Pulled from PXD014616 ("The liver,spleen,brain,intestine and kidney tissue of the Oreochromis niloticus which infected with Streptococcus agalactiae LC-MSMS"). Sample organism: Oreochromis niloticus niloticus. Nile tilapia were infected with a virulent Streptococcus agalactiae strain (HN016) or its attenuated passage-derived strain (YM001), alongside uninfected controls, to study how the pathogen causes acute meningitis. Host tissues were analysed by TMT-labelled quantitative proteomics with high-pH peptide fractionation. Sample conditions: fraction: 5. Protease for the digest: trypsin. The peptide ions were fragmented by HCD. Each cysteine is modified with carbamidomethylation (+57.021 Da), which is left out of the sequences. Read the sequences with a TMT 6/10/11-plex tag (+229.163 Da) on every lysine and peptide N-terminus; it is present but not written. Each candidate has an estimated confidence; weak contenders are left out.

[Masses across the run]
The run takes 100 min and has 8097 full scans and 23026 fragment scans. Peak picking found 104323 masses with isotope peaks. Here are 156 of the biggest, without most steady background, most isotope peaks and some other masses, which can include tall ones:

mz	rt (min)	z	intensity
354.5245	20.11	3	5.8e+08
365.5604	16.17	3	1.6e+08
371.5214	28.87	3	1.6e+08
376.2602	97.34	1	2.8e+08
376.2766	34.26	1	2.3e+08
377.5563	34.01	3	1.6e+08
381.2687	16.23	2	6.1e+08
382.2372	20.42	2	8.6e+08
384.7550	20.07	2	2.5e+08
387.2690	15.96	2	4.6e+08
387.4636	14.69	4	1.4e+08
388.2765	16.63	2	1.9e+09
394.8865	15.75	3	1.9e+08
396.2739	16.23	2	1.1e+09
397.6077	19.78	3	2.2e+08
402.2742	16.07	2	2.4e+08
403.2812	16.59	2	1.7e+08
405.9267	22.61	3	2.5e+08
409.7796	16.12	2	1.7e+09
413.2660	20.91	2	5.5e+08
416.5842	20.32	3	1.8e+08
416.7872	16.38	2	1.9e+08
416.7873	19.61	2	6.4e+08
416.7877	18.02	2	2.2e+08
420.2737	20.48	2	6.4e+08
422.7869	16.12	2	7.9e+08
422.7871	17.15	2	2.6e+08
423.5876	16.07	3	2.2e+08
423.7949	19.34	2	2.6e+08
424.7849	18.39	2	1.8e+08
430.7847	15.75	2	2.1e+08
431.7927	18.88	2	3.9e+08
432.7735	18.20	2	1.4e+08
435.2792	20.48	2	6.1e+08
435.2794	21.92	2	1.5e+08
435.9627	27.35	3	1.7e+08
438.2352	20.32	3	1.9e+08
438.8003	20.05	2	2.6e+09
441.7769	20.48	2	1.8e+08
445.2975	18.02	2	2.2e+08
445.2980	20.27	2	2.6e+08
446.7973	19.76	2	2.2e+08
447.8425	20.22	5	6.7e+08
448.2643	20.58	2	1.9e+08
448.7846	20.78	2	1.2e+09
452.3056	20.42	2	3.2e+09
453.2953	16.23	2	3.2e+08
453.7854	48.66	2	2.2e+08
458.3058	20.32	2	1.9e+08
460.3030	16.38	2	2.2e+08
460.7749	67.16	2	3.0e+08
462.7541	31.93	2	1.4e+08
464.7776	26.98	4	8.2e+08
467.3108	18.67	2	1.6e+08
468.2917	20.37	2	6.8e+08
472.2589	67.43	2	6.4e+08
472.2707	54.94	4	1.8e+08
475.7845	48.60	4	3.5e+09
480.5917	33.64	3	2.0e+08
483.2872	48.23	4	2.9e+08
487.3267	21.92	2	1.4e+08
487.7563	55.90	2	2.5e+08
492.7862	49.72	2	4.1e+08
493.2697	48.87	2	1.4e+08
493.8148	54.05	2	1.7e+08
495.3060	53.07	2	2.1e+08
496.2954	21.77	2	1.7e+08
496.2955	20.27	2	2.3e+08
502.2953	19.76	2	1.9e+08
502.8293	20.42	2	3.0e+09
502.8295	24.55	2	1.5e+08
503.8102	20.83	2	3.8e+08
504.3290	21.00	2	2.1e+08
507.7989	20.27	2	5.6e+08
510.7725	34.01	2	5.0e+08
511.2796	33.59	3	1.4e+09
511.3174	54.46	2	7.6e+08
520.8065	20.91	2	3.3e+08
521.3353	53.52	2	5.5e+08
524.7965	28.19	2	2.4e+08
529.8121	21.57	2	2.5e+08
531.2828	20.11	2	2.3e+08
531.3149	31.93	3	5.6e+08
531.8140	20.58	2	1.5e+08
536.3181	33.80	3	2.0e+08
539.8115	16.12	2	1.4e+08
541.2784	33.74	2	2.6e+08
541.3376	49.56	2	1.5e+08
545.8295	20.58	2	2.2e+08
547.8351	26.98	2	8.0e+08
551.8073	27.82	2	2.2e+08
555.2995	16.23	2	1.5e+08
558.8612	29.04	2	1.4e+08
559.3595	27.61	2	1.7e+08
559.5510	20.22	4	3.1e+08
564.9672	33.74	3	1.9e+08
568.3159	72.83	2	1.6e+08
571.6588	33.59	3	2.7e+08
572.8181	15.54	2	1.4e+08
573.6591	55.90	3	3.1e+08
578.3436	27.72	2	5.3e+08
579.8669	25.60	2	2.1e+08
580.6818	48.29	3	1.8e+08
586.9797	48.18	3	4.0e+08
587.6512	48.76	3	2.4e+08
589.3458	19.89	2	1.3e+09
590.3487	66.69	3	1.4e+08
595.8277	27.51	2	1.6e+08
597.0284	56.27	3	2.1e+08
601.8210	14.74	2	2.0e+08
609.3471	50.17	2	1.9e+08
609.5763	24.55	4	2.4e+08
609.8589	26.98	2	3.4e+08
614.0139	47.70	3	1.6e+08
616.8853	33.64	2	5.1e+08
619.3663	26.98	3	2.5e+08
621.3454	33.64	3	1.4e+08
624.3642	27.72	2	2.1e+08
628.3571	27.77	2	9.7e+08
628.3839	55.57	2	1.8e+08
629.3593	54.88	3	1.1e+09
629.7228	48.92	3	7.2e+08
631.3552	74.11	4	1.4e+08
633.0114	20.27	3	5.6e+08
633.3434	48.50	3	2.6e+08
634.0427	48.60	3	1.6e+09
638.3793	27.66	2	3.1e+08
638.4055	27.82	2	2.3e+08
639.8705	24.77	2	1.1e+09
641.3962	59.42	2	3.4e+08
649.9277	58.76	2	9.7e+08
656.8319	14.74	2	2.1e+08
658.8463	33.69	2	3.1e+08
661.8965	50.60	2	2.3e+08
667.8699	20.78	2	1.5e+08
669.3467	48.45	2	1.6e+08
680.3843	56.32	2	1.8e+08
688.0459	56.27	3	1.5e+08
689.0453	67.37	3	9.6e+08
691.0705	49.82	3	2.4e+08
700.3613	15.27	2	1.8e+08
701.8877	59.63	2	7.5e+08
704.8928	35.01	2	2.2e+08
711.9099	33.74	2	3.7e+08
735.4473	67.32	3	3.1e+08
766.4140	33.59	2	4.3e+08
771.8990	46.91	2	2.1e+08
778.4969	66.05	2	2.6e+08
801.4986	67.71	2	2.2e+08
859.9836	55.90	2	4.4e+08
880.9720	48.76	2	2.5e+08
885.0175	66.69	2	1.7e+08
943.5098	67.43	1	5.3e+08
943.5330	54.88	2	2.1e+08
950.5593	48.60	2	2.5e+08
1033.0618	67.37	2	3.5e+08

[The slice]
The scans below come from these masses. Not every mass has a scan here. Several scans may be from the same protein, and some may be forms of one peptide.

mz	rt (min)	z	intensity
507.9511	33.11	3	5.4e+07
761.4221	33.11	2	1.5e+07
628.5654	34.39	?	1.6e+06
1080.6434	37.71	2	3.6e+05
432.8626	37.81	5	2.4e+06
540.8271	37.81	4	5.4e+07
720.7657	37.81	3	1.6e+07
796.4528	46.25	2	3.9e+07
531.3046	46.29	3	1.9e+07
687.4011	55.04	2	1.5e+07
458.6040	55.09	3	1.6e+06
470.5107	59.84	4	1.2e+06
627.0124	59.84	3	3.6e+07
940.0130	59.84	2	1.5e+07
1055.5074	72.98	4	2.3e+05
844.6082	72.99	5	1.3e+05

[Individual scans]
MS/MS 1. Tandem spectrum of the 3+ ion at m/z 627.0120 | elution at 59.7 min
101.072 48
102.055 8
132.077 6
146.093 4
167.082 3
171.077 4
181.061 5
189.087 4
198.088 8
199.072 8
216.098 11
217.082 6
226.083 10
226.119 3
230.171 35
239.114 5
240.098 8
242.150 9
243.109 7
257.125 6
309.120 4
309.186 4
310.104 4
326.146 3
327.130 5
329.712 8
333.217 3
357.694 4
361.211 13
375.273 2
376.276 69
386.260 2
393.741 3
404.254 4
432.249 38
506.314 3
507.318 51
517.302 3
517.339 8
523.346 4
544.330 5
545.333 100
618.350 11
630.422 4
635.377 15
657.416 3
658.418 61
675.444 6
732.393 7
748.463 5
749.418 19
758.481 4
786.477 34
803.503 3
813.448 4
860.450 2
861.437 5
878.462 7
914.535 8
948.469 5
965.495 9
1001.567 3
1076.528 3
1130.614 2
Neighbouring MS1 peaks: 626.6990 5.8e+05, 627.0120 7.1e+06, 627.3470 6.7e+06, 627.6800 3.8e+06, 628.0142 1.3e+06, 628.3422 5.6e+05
Peak annotations: 376.276 [y1], 507.318 [y2], 635.377 [y3], 749.418 [y4], 878.462 [y5], 965.495 [y6], 361.211 [b1], 432.249 [b2], 545.333 [b3], 658.418 [b4], 786.477 [b5], 914.535 [b6], 1001.567 [b7], 1130.614 [b8], 618.350 [y3-NH3], 732.393 [y4-NH3], 860.450 [y5-H2O], 861.437 [y5-NH3], 948.469 [y6-NH3], 1076.528 [y7-NH3], 333.217 [a1], 404.254 [a2], 517.339 [a3], 630.422 [a4], 758.481 [a5], 189.087 [int SE-CO], 198.088 [int QS-H2O], 199.072 [int SE-H2O], 216.098 [int QS], 217.082 [int SE], 242.150 [int LQ], 243.109 [int NQ], 257.125 [int QQ], 101.072 [immonium Q], 102.055 [immonium E], 230.171 [cleaved tag]
Candidate peptides:
1. MALLQQSENQMK	99%
From: Moesin a (MSN, A0A669F777)

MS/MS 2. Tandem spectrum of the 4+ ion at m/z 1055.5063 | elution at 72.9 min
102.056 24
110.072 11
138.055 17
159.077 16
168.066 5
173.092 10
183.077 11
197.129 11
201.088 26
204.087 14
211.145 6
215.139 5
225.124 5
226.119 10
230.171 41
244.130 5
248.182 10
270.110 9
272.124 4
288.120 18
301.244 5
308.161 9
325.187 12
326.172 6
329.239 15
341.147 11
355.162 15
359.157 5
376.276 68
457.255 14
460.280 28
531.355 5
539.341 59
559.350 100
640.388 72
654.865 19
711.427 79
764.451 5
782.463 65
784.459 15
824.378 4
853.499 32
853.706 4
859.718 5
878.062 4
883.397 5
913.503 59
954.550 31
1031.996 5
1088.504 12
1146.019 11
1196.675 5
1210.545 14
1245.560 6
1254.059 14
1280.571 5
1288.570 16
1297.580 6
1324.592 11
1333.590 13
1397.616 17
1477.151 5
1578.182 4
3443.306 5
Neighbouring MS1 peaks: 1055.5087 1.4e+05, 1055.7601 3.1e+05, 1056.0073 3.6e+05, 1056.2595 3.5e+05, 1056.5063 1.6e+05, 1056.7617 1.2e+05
Peak annotations: 376.276 [y1], 539.341 [y2], 640.388 [y3], 711.427 [y4], 782.463 [y5], 853.499 [y6], 954.550 [y7], 1196.675 [y9], 329.239 [b1], 460.280 [b2], 559.350 [b3], 784.459 [b5], 913.503 [b6], 1088.504 [b17++], 1146.019 [b18++], 1210.545 [b19++], 1254.059 [b20++], 1297.580 [b21++], 1397.616 [b23++], 764.451 [y5-H2O], 1245.560 [b20-NH3++], 1288.570 [b21-H2O++], 1324.592 [b22-NH3++], 301.244 [a1], 531.355 [a3], 159.077 [int SA], 173.092 [int TA], 183.077 [int AE-H2O], 197.129 [int VP], 201.088 [int AE], 211.145 [int PL], 215.139 [int LT], 226.119 [int PQ], 244.130 [int TAA], 270.110 [int SAE-H2O], 272.124 [int AEA], 288.120 [int SAE], 325.187 [int VPQ], 355.162 [int PQE], 359.157 [int SAEA], 102.056 [immonium E], 110.072 [immonium H], 230.171 [cleaved tag]
Candidate peptides:
1. VMVPQEPLNAENEHDENDESSAEASAELTAAATYK	99%
From: Moesin a (MSN, A0A669F777)

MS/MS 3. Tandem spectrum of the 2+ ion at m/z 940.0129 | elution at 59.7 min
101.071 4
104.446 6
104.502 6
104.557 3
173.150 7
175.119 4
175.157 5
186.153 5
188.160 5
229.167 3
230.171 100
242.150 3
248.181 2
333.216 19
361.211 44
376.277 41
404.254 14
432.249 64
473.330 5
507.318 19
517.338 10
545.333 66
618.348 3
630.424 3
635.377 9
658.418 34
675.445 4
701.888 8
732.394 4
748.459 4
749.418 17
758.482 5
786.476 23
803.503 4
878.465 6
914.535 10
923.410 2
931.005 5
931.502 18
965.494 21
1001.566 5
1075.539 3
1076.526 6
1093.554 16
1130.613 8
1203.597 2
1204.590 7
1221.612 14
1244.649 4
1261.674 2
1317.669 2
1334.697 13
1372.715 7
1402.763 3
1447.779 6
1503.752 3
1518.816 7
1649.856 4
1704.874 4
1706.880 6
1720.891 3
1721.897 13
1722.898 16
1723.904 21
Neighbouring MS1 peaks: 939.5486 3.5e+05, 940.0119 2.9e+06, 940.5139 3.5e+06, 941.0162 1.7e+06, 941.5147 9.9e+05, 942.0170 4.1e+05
Same neutral mass as scan 1, in a different charge state and at about the same time. Shared peaks include scan 1's b7, b8, y1, y2, y3, y4, y5 and y6.
Peak annotations: 376.277 [y1], 507.318 [y2], 635.377 [y3], 749.418 [y4], 878.465 [y5], 965.494 [y6], 1093.554 [y7], 1221.612 [y8], 1334.697 [y9], 1447.779 [y10], 1518.816 [y11], 361.211 [b1], 432.249 [b2], 545.333 [b3], 658.418 [b4], 786.476 [b5], 914.535 [b6], 1001.566 [b7], 1130.613 [b8], 1244.649 [b9], 1372.715 [b10], 1503.752 [b11], 618.348 [y3-NH3], 732.394 [y4-NH3], 1075.539 [y7-H2O], 1076.526 [y7-NH3], 1203.597 [y8-H2O], 1204.590 [y8-NH3], 1317.669 [y9-NH3], 333.216 [a1], 404.254 [a2], 517.338 [a3], 630.424 [a4], 758.482 [a5], 931.005 [p-H2O++], 931.502 [p-NH3++], 242.150 [int LQ], 101.071 [immonium Q], 230.171 [cleaved tag]
Candidate peptides:
1. MALLQQSENQMK	99%
From: Moesin a (MSN, A0A669F777)

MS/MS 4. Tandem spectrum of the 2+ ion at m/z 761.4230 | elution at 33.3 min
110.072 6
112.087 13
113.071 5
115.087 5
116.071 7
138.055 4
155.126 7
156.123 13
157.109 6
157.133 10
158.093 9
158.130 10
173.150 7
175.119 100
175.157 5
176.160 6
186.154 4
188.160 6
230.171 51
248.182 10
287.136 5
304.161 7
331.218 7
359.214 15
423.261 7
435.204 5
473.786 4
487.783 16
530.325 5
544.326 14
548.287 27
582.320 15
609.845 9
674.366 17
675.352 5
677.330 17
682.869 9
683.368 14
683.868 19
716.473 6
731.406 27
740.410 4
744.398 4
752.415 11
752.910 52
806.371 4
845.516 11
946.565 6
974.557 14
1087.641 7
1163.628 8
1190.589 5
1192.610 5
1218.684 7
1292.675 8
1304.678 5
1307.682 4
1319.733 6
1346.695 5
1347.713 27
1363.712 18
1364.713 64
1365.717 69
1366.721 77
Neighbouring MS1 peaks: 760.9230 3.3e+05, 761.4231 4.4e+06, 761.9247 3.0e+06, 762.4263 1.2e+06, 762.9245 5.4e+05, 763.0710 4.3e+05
Peak annotations: 175.119 [y1], 304.161 [y2], 435.204 [y3], 548.287 [y4], 677.330 [y5], 806.371 [y6], 1163.628 [y7], 582.320 [y7++], 359.214 [b1], 716.473 [b2], 845.516 [b3], 974.557 [b4], 487.783 [b4++], 1087.641 [b5], 544.326 [b5++], 1218.684 [b6], 609.845 [b6++], 674.366 [b7++], 157.109 [y1-H2O], 158.093 [y1-NH3], 287.136 [y2-NH3], 331.218 [a1], 946.565 [a4], 752.415 [p-H2O++], 752.910 [p-NH3++], 112.087 [immonium R-NH3], 230.171 [cleaved tag]
Candidate peptides:
1. EKEELMER	99%
From: Moesin a (MSN, A0A669F777)

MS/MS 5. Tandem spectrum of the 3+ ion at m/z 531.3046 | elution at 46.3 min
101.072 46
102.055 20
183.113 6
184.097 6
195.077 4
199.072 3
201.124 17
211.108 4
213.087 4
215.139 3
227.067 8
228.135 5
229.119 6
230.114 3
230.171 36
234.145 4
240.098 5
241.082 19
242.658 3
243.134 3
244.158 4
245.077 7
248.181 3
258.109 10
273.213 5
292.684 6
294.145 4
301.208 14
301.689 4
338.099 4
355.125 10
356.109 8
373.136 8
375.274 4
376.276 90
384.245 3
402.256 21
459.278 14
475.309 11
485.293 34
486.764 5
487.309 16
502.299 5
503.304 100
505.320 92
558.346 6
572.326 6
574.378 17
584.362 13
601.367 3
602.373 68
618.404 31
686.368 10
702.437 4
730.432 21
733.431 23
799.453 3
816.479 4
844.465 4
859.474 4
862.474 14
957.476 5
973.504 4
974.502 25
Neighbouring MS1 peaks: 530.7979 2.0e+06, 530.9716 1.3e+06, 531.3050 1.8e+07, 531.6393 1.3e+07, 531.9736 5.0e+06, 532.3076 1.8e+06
Peak annotations: 376.276 [y1], 505.320 [y2], 618.404 [y3], 733.431 [y4], 862.474 [y5], 301.208 [b1], 402.256 [b2], 503.304 [b3], 602.373 [b4], 730.432 [b5], 859.474 [b6], 974.502 [b7], 487.309 [y2-H2O], 244.158 [y2-H2O++], 844.465 [y5-H2O], 973.504 [y6-NH3], 486.764 [y6-H2O++], 384.245 [b2-H2O], 485.293 [b3-H2O], 584.362 [b4-H2O], 957.476 [b7-NH3], 273.213 [a1], 475.309 [a3], 574.378 [a4], 702.437 [a5], 183.113 [int TV-H2O], 201.124 [int TV], 215.139 [int LE-CO], 227.067 [int ED-H2O], 228.135 [int VQ], 229.119 [int DL], 230.114 [int QE-CO], 240.098 [int QE-H2O], 243.134 [int LE], 245.077 [int ED], 258.109 [int QE], 355.125 [int QED-H2O], 373.136 [int QED], 101.072 [immonium Q], 102.055 [immonium E], 230.171 [cleaved tag]
Candidate peptides:
1. ATTVQEDLEK	99%
From: Moesin a (MSN, A0A669F777)

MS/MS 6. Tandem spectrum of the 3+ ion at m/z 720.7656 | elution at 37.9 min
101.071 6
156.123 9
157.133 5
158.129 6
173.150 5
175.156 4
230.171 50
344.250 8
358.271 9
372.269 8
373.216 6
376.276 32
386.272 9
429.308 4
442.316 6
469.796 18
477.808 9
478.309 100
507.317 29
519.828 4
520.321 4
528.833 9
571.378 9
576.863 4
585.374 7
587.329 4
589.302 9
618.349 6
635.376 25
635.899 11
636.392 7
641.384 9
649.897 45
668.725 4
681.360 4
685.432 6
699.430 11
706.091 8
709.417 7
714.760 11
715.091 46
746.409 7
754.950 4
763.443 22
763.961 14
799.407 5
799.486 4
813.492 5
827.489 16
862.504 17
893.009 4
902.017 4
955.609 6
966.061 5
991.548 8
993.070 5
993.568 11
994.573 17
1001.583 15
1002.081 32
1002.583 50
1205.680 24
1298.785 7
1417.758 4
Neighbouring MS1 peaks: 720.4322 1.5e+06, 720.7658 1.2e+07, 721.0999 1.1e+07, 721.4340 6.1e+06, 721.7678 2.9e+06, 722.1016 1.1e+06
Peak annotations: 376.276 [y1], 507.317 [y2], 635.376 [y3], 862.504 [y5], 991.548 [y6], 1205.680 [y8], 1417.758 [y10], 386.272 [b1], 372.269 [b2++], 955.609 [b4], 478.309 [b4++], 528.833 [b5++], 585.374 [b6++], 1298.785 [b7], 649.897 [b7++], 699.430 [b8++], 827.489 [b10++], 893.009 [b11++], 618.349 [y3-NH3], 746.409 [y4-NH3], 469.796 [b4-NH3++], 519.828 [b5-H2O++], 520.321 [b5-NH3++], 576.863 [b6-NH3++], 641.384 [b7-NH3++], 754.950 [b9-NH3++], 714.760 [p-H2O+++], 715.091 [p-NH3+++], 101.071 [immonium Q], 230.171 [cleaved tag]
Candidate peptides:
1. RKPDTIEVQQMK	99%
From: Moesin a (MSN, A0A669F777)

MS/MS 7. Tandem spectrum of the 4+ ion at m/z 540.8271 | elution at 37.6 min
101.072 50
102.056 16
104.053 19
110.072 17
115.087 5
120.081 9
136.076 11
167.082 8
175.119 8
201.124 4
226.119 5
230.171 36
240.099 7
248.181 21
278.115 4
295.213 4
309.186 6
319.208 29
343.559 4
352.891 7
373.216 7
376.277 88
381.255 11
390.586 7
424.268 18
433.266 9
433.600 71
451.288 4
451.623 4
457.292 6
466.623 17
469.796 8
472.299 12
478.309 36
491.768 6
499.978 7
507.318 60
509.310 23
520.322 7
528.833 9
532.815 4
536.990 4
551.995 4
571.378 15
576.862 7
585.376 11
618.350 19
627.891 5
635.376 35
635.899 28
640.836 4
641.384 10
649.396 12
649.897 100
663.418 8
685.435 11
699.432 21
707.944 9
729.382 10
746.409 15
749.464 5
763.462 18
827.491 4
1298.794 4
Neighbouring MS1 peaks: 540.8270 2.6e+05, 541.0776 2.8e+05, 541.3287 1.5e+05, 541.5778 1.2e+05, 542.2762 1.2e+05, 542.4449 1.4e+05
Same neutral mass as scan 6, at another charge and at about the same time. The peaks in common include that scan's b6++, b7, b7++, b8++, b10++, y1, y2 and y3.
Peak annotations: 376.277 [y1], 507.318 [y2], 635.376 [y3], 478.309 [b4++], 319.208 [b4+++], 528.833 [b5++], 352.891 [b5+++], 585.376 [b6++], 390.586 [b6+++], 1298.794 [b7], 649.897 [b7++], 433.600 [b7+++], 699.432 [b8++], 466.623 [b8+++], 763.462 [b9++], 509.310 [b9+++], 827.491 [b10++], 551.995 [b10+++], 618.350 [y3-NH3], 746.409 [y4-NH3], 469.796 [b4-NH3++], 520.322 [b5-NH3++], 576.862 [b6-NH3++], 641.384 [b7-NH3++], 101.072 [immonium Q], 102.056 [immonium E], 104.053 [immonium M], 230.171 [cleaved tag]
Candidate peptides:
1. RKPDTIEVQQMK	99%
From: Moesin a (MSN, A0A669F777)

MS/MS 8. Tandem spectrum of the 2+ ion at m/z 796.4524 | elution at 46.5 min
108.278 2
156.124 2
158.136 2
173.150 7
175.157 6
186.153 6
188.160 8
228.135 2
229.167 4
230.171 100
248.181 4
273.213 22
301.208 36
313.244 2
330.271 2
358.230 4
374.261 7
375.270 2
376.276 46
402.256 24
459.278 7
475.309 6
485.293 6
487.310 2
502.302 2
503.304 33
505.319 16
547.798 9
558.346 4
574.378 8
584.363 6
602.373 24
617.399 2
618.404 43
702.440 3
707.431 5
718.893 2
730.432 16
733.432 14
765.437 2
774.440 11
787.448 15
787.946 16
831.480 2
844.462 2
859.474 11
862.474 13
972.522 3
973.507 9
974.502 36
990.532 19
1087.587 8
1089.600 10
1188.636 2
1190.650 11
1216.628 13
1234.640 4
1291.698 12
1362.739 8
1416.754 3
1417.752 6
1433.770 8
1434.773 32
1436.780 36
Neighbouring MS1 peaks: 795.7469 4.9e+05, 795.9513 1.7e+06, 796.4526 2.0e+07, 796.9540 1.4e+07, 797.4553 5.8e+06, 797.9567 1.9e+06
The same neutral mass as scan 5, in a different charge state and at about the same time. The peaks in common include scan 5's b5, b6, b7, y1, y2, y3, y4 and y5.
Peak annotations: 376.276 [y1], 505.319 [y2], 618.404 [y3], 733.432 [y4], 862.474 [y5], 990.532 [y6], 1089.600 [y7], 1190.650 [y8], 1291.698 [y9], 301.208 [b1], 402.256 [b2], 503.304 [b3], 602.373 [b4], 730.432 [b5], 859.474 [b6], 974.502 [b7], 1087.587 [b8], 1216.628 [b9], 487.310 [y2-H2O], 844.462 [y5-H2O], 972.522 [y6-H2O], 973.507 [y6-NH3], 485.293 [b3-H2O], 584.363 [b4-H2O], 273.213 [a1], 374.261 [a2], 475.309 [a3], 574.378 [a4], 702.440 [a5], 831.480 [a6], 1188.636 [a9], 787.448 [p-H2O++], 787.946 [p-NH3++], 228.135 [int VQ], 230.171 [cleaved tag]
Candidate peptides:
1. ATTVQEDLEK	99%
From: Moesin a (MSN, A0A669F777)

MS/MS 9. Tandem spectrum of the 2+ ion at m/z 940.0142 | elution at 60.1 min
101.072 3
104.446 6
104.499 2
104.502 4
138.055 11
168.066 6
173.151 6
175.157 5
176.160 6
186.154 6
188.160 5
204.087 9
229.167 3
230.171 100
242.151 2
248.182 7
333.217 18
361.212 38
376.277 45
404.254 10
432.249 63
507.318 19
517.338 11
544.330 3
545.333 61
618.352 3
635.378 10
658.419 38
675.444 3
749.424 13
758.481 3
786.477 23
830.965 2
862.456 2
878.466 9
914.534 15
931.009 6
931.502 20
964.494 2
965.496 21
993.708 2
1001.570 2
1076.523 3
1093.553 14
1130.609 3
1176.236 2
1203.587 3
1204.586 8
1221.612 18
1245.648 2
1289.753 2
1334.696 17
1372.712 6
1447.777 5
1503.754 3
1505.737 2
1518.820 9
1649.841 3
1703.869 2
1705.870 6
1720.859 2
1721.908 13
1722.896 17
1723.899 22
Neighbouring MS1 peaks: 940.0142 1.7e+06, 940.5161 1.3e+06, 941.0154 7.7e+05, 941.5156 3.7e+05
Same neutral mass as scan 1, in a different charge state and at about the same time. Recurring here: scan 1's b7, b8, y1, y2, y3, y4, y5 and y6.
Peak annotations: 376.277 [y1], 507.318 [y2], 635.378 [y3], 749.424 [y4], 878.466 [y5], 965.496 [y6], 1093.553 [y7], 1221.612 [y8], 1334.696 [y9], 1447.777 [y10], 1518.820 [y11], 361.212 [b1], 432.249 [b2], 545.333 [b3], 658.419 [b4], 786.477 [b5], 914.534 [b6], 1001.570 [b7], 1130.609 [b8], 1372.712 [b10], 1503.754 [b11], 618.352 [y3-NH3], 1076.523 [y7-NH3], 1204.586 [y8-NH3], 333.217 [a1], 404.254 [a2], 517.338 [a3], 758.481 [a5], 931.009 [p-H2O++], 931.502 [p-NH3++], 242.151 [int LQ], 101.072 [immonium Q], 230.171 [cleaved tag]
Candidate peptides:
1. MALLQQSENQMK	99%
From: Moesin a (MSN, A0A669F777)

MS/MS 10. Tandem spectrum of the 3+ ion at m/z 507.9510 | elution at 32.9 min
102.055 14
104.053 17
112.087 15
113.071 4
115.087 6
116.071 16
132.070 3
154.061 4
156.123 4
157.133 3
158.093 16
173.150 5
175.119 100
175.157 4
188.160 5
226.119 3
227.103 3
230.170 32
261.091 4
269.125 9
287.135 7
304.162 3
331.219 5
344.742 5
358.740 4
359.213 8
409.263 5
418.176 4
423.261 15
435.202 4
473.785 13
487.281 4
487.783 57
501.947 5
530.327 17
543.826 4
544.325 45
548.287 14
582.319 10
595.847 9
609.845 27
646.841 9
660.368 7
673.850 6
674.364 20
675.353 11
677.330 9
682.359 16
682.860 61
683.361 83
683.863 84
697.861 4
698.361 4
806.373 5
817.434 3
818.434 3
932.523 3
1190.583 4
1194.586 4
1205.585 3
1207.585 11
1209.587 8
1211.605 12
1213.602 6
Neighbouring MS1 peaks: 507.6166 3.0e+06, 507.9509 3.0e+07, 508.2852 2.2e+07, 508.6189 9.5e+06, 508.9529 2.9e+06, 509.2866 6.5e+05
The same neutral mass as scan 4, in a different charge state and at about the same time. The peaks in common include scan 4's b7++, y1, y2, y3, y4, y5, y6 and y7++.
Peak annotations: 175.119 [y1], 304.162 [y2], 435.202 [y3], 548.287 [y4], 677.330 [y5], 806.373 [y6], 582.319 [y7++], 359.213 [b1], 358.740 [b2++], 423.261 [b3++], 487.783 [b4++], 544.325 [b5++], 609.845 [b6++], 674.364 [b7++], 158.093 [y1-NH3], 287.135 [y2-NH3], 418.176 [y3-NH3], 331.219 [a1], 501.947 [p-H2O+++], 261.091 [int ME], 102.055 [immonium E], 104.053 [immonium M], 112.087 [immonium R-NH3], 230.170 [cleaved tag]
Candidate peptides:
1. EKEELMER	99%
From: Moesin a (MSN, A0A669F777)

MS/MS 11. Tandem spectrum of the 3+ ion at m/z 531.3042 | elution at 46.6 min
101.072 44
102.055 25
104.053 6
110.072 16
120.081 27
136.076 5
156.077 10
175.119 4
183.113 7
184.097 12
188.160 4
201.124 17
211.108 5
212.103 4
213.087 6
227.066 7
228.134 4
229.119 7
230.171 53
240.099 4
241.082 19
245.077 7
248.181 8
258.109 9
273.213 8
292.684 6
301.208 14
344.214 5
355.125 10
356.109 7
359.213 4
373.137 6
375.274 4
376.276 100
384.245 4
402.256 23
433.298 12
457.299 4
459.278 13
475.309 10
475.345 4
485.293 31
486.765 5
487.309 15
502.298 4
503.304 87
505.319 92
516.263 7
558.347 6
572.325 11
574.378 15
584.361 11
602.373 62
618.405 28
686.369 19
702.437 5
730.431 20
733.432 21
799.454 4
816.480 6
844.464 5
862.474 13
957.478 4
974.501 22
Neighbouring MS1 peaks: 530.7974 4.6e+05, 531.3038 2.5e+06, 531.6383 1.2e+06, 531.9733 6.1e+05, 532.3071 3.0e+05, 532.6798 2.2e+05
Same neutral mass as scan 8, in a different charge state and at about the same time. The peaks in common include that scan's b4, b5, b7, y1, y2, y3, y4 and y5.
Peak annotations: 376.276 [y1], 505.319 [y2], 618.405 [y3], 733.432 [y4], 862.474 [y5], 301.208 [b1], 402.256 [b2], 503.304 [b3], 602.373 [b4], 730.431 [b5], 974.501 [b7], 487.309 [y2-H2O], 844.464 [y5-H2O], 486.765 [y6-H2O++], 384.245 [b2-H2O], 485.293 [b3-H2O], 584.361 [b4-H2O], 957.478 [b7-NH3], 273.213 [a1], 475.309 [a3], 574.378 [a4], 702.437 [a5], 183.113 [int TV-H2O], 201.124 [int TV], 227.066 [int ED-H2O], 228.134 [int VQ], 229.119 [int DL], 240.099 [int QE-H2O], 245.077 [int ED], 258.109 [int QE], 355.125 [int QED-H2O], 373.137 [int QED], 101.072 [immonium Q], 102.055 [immonium E], 230.171 [cleaved tag]
Candidate peptides:
1. ATTVQEDLEK	99%
From: Moesin a (MSN, A0A669F777)

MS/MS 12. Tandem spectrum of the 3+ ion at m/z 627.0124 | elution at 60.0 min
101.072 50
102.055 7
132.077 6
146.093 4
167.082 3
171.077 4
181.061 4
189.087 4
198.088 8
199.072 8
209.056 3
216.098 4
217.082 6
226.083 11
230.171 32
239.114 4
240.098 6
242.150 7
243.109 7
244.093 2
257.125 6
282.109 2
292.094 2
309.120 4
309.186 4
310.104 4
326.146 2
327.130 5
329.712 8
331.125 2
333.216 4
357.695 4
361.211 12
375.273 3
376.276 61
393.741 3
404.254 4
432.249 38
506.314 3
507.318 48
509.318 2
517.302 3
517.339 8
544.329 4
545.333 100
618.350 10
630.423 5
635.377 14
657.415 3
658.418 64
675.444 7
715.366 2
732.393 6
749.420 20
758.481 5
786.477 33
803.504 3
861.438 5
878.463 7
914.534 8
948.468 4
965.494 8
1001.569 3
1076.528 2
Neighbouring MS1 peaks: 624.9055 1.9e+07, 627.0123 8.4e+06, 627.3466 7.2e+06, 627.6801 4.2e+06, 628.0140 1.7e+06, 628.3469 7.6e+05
The same precursor as scan 1 and at about the same time. The peaks in common include scan 1's b6, b7, y1, y2, y3, y4, y5 and y6.
Peak annotations: 376.276 [y1], 507.318 [y2], 635.377 [y3], 749.420 [y4], 878.463 [y5], 965.494 [y6], 361.211 [b1], 432.249 [b2], 545.333 [b3], 658.418 [b4], 786.477 [b5], 914.534 [b6], 1001.569 [b7], 618.350 [y3-NH3], 732.393 [y4-NH3], 861.438 [y5-NH3], 948.468 [y6-NH3], 1076.528 [y7-NH3], 333.216 [a1], 404.254 [a2], 517.339 [a3], 630.423 [a4], 758.481 [a5], 189.087 [int SE-CO], 198.088 [int QS-H2O], 199.072 [int SE-H2O], 216.098 [int QS], 217.082 [int SE], 226.083 [int EN-H2O], 242.150 [int LQ], 243.109 [int NQ], 244.093 [int EN], 257.125 [int QQ], 331.125 [int SEN], 101.072 [immonium Q], 102.055 [immonium E], 230.171 [cleaved tag]
Candidate peptides:
1. MALLQQSENQMK	99%
From: Moesin a (MSN, A0A669F777)

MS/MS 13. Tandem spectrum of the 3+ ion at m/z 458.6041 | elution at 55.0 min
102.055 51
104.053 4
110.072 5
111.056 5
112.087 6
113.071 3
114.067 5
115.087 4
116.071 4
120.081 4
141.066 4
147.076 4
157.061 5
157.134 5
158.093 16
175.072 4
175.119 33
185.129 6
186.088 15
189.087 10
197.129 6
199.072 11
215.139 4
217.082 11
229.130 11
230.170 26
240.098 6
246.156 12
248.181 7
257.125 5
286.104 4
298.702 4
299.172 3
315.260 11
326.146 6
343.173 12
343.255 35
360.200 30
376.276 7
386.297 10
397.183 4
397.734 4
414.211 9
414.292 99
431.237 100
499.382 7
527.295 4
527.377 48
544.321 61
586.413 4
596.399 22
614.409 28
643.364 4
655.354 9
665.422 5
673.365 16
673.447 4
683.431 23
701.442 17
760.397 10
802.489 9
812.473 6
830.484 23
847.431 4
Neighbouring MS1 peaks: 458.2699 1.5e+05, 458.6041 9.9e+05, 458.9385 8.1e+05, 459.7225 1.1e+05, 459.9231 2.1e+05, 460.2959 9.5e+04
Peak annotations: 175.119 [y1], 246.156 [y2], 360.200 [y3], 431.237 [y4], 544.321 [y5], 673.365 [y6], 760.397 [y7], 847.431 [y8], 343.255 [b1], 414.292 [b2], 527.377 [b3], 614.409 [b4], 701.442 [b5], 830.484 [b6], 158.093 [y1-NH3], 229.130 [y2-NH3], 343.173 [y3-NH3], 414.211 [y4-NH3], 527.295 [y5-NH3], 655.354 [y6-H2O], 596.399 [b4-H2O], 683.431 [b5-H2O], 812.473 [b6-H2O], 315.260 [a1], 386.297 [a2], 499.382 [a3], 586.413 [a4], 673.447 [a5], 802.489 [a6], 147.076 [int SS-CO], 157.061 [int SS-H2O], 157.134 [int AL-CO], 175.072 [int SS], 185.129 [int AL], 186.088 [int AN], 189.087 [int SE-CO], 199.072 [int SE-H2O], 217.082 [int SE], 257.125 [int ANA], 299.172 [int LAN], 102.055 [immonium E], 112.087 [immonium R-NH3], 230.170 [cleaved tag]
Candidate peptides:
1. LALSSELANAR	99%
From: Moesin a (MSN, A0A669F777)

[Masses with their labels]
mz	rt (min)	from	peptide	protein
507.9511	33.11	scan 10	EKEELMER	MSN
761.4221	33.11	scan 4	EKEELMER	MSN
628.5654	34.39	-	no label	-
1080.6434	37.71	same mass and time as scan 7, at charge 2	RKPDTIEVQQMK	MSN
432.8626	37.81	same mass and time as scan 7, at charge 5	RKPDTIEVQQMK	MSN
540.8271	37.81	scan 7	RKPDTIEVQQMK	MSN
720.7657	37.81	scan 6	RKPDTIEVQQMK	MSN
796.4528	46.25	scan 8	ATTVQEDLEK	MSN
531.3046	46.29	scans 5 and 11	ATTVQEDLEK	MSN
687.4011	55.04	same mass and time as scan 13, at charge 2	LALSSELANAR	MSN
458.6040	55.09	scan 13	LALSSELANAR	MSN
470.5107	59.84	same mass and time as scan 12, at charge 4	MALLQQSENQMK	MSN
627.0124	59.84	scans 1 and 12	MALLQQSENQMK	MSN
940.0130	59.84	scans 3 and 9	MALLQQSENQMK	MSN
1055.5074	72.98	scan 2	VMVPQEPLNAENEHDENDESSAEASAELTAAATYK	MSN
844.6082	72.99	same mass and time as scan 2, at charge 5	VMVPQEPLNAENEHDENDESSAEASAELTAAATYK	MSN

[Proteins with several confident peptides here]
- Scans 1, 2, 3, 4, 5, 6, 7, 8, 9, 10, 11, 12 and 13: 6 peptides of Moesin a (MSN, A0A669F777). These scans cover residues 325-336, 373-380, 431-442, 479-488, 497-531 and 553-563 of its 607 residues.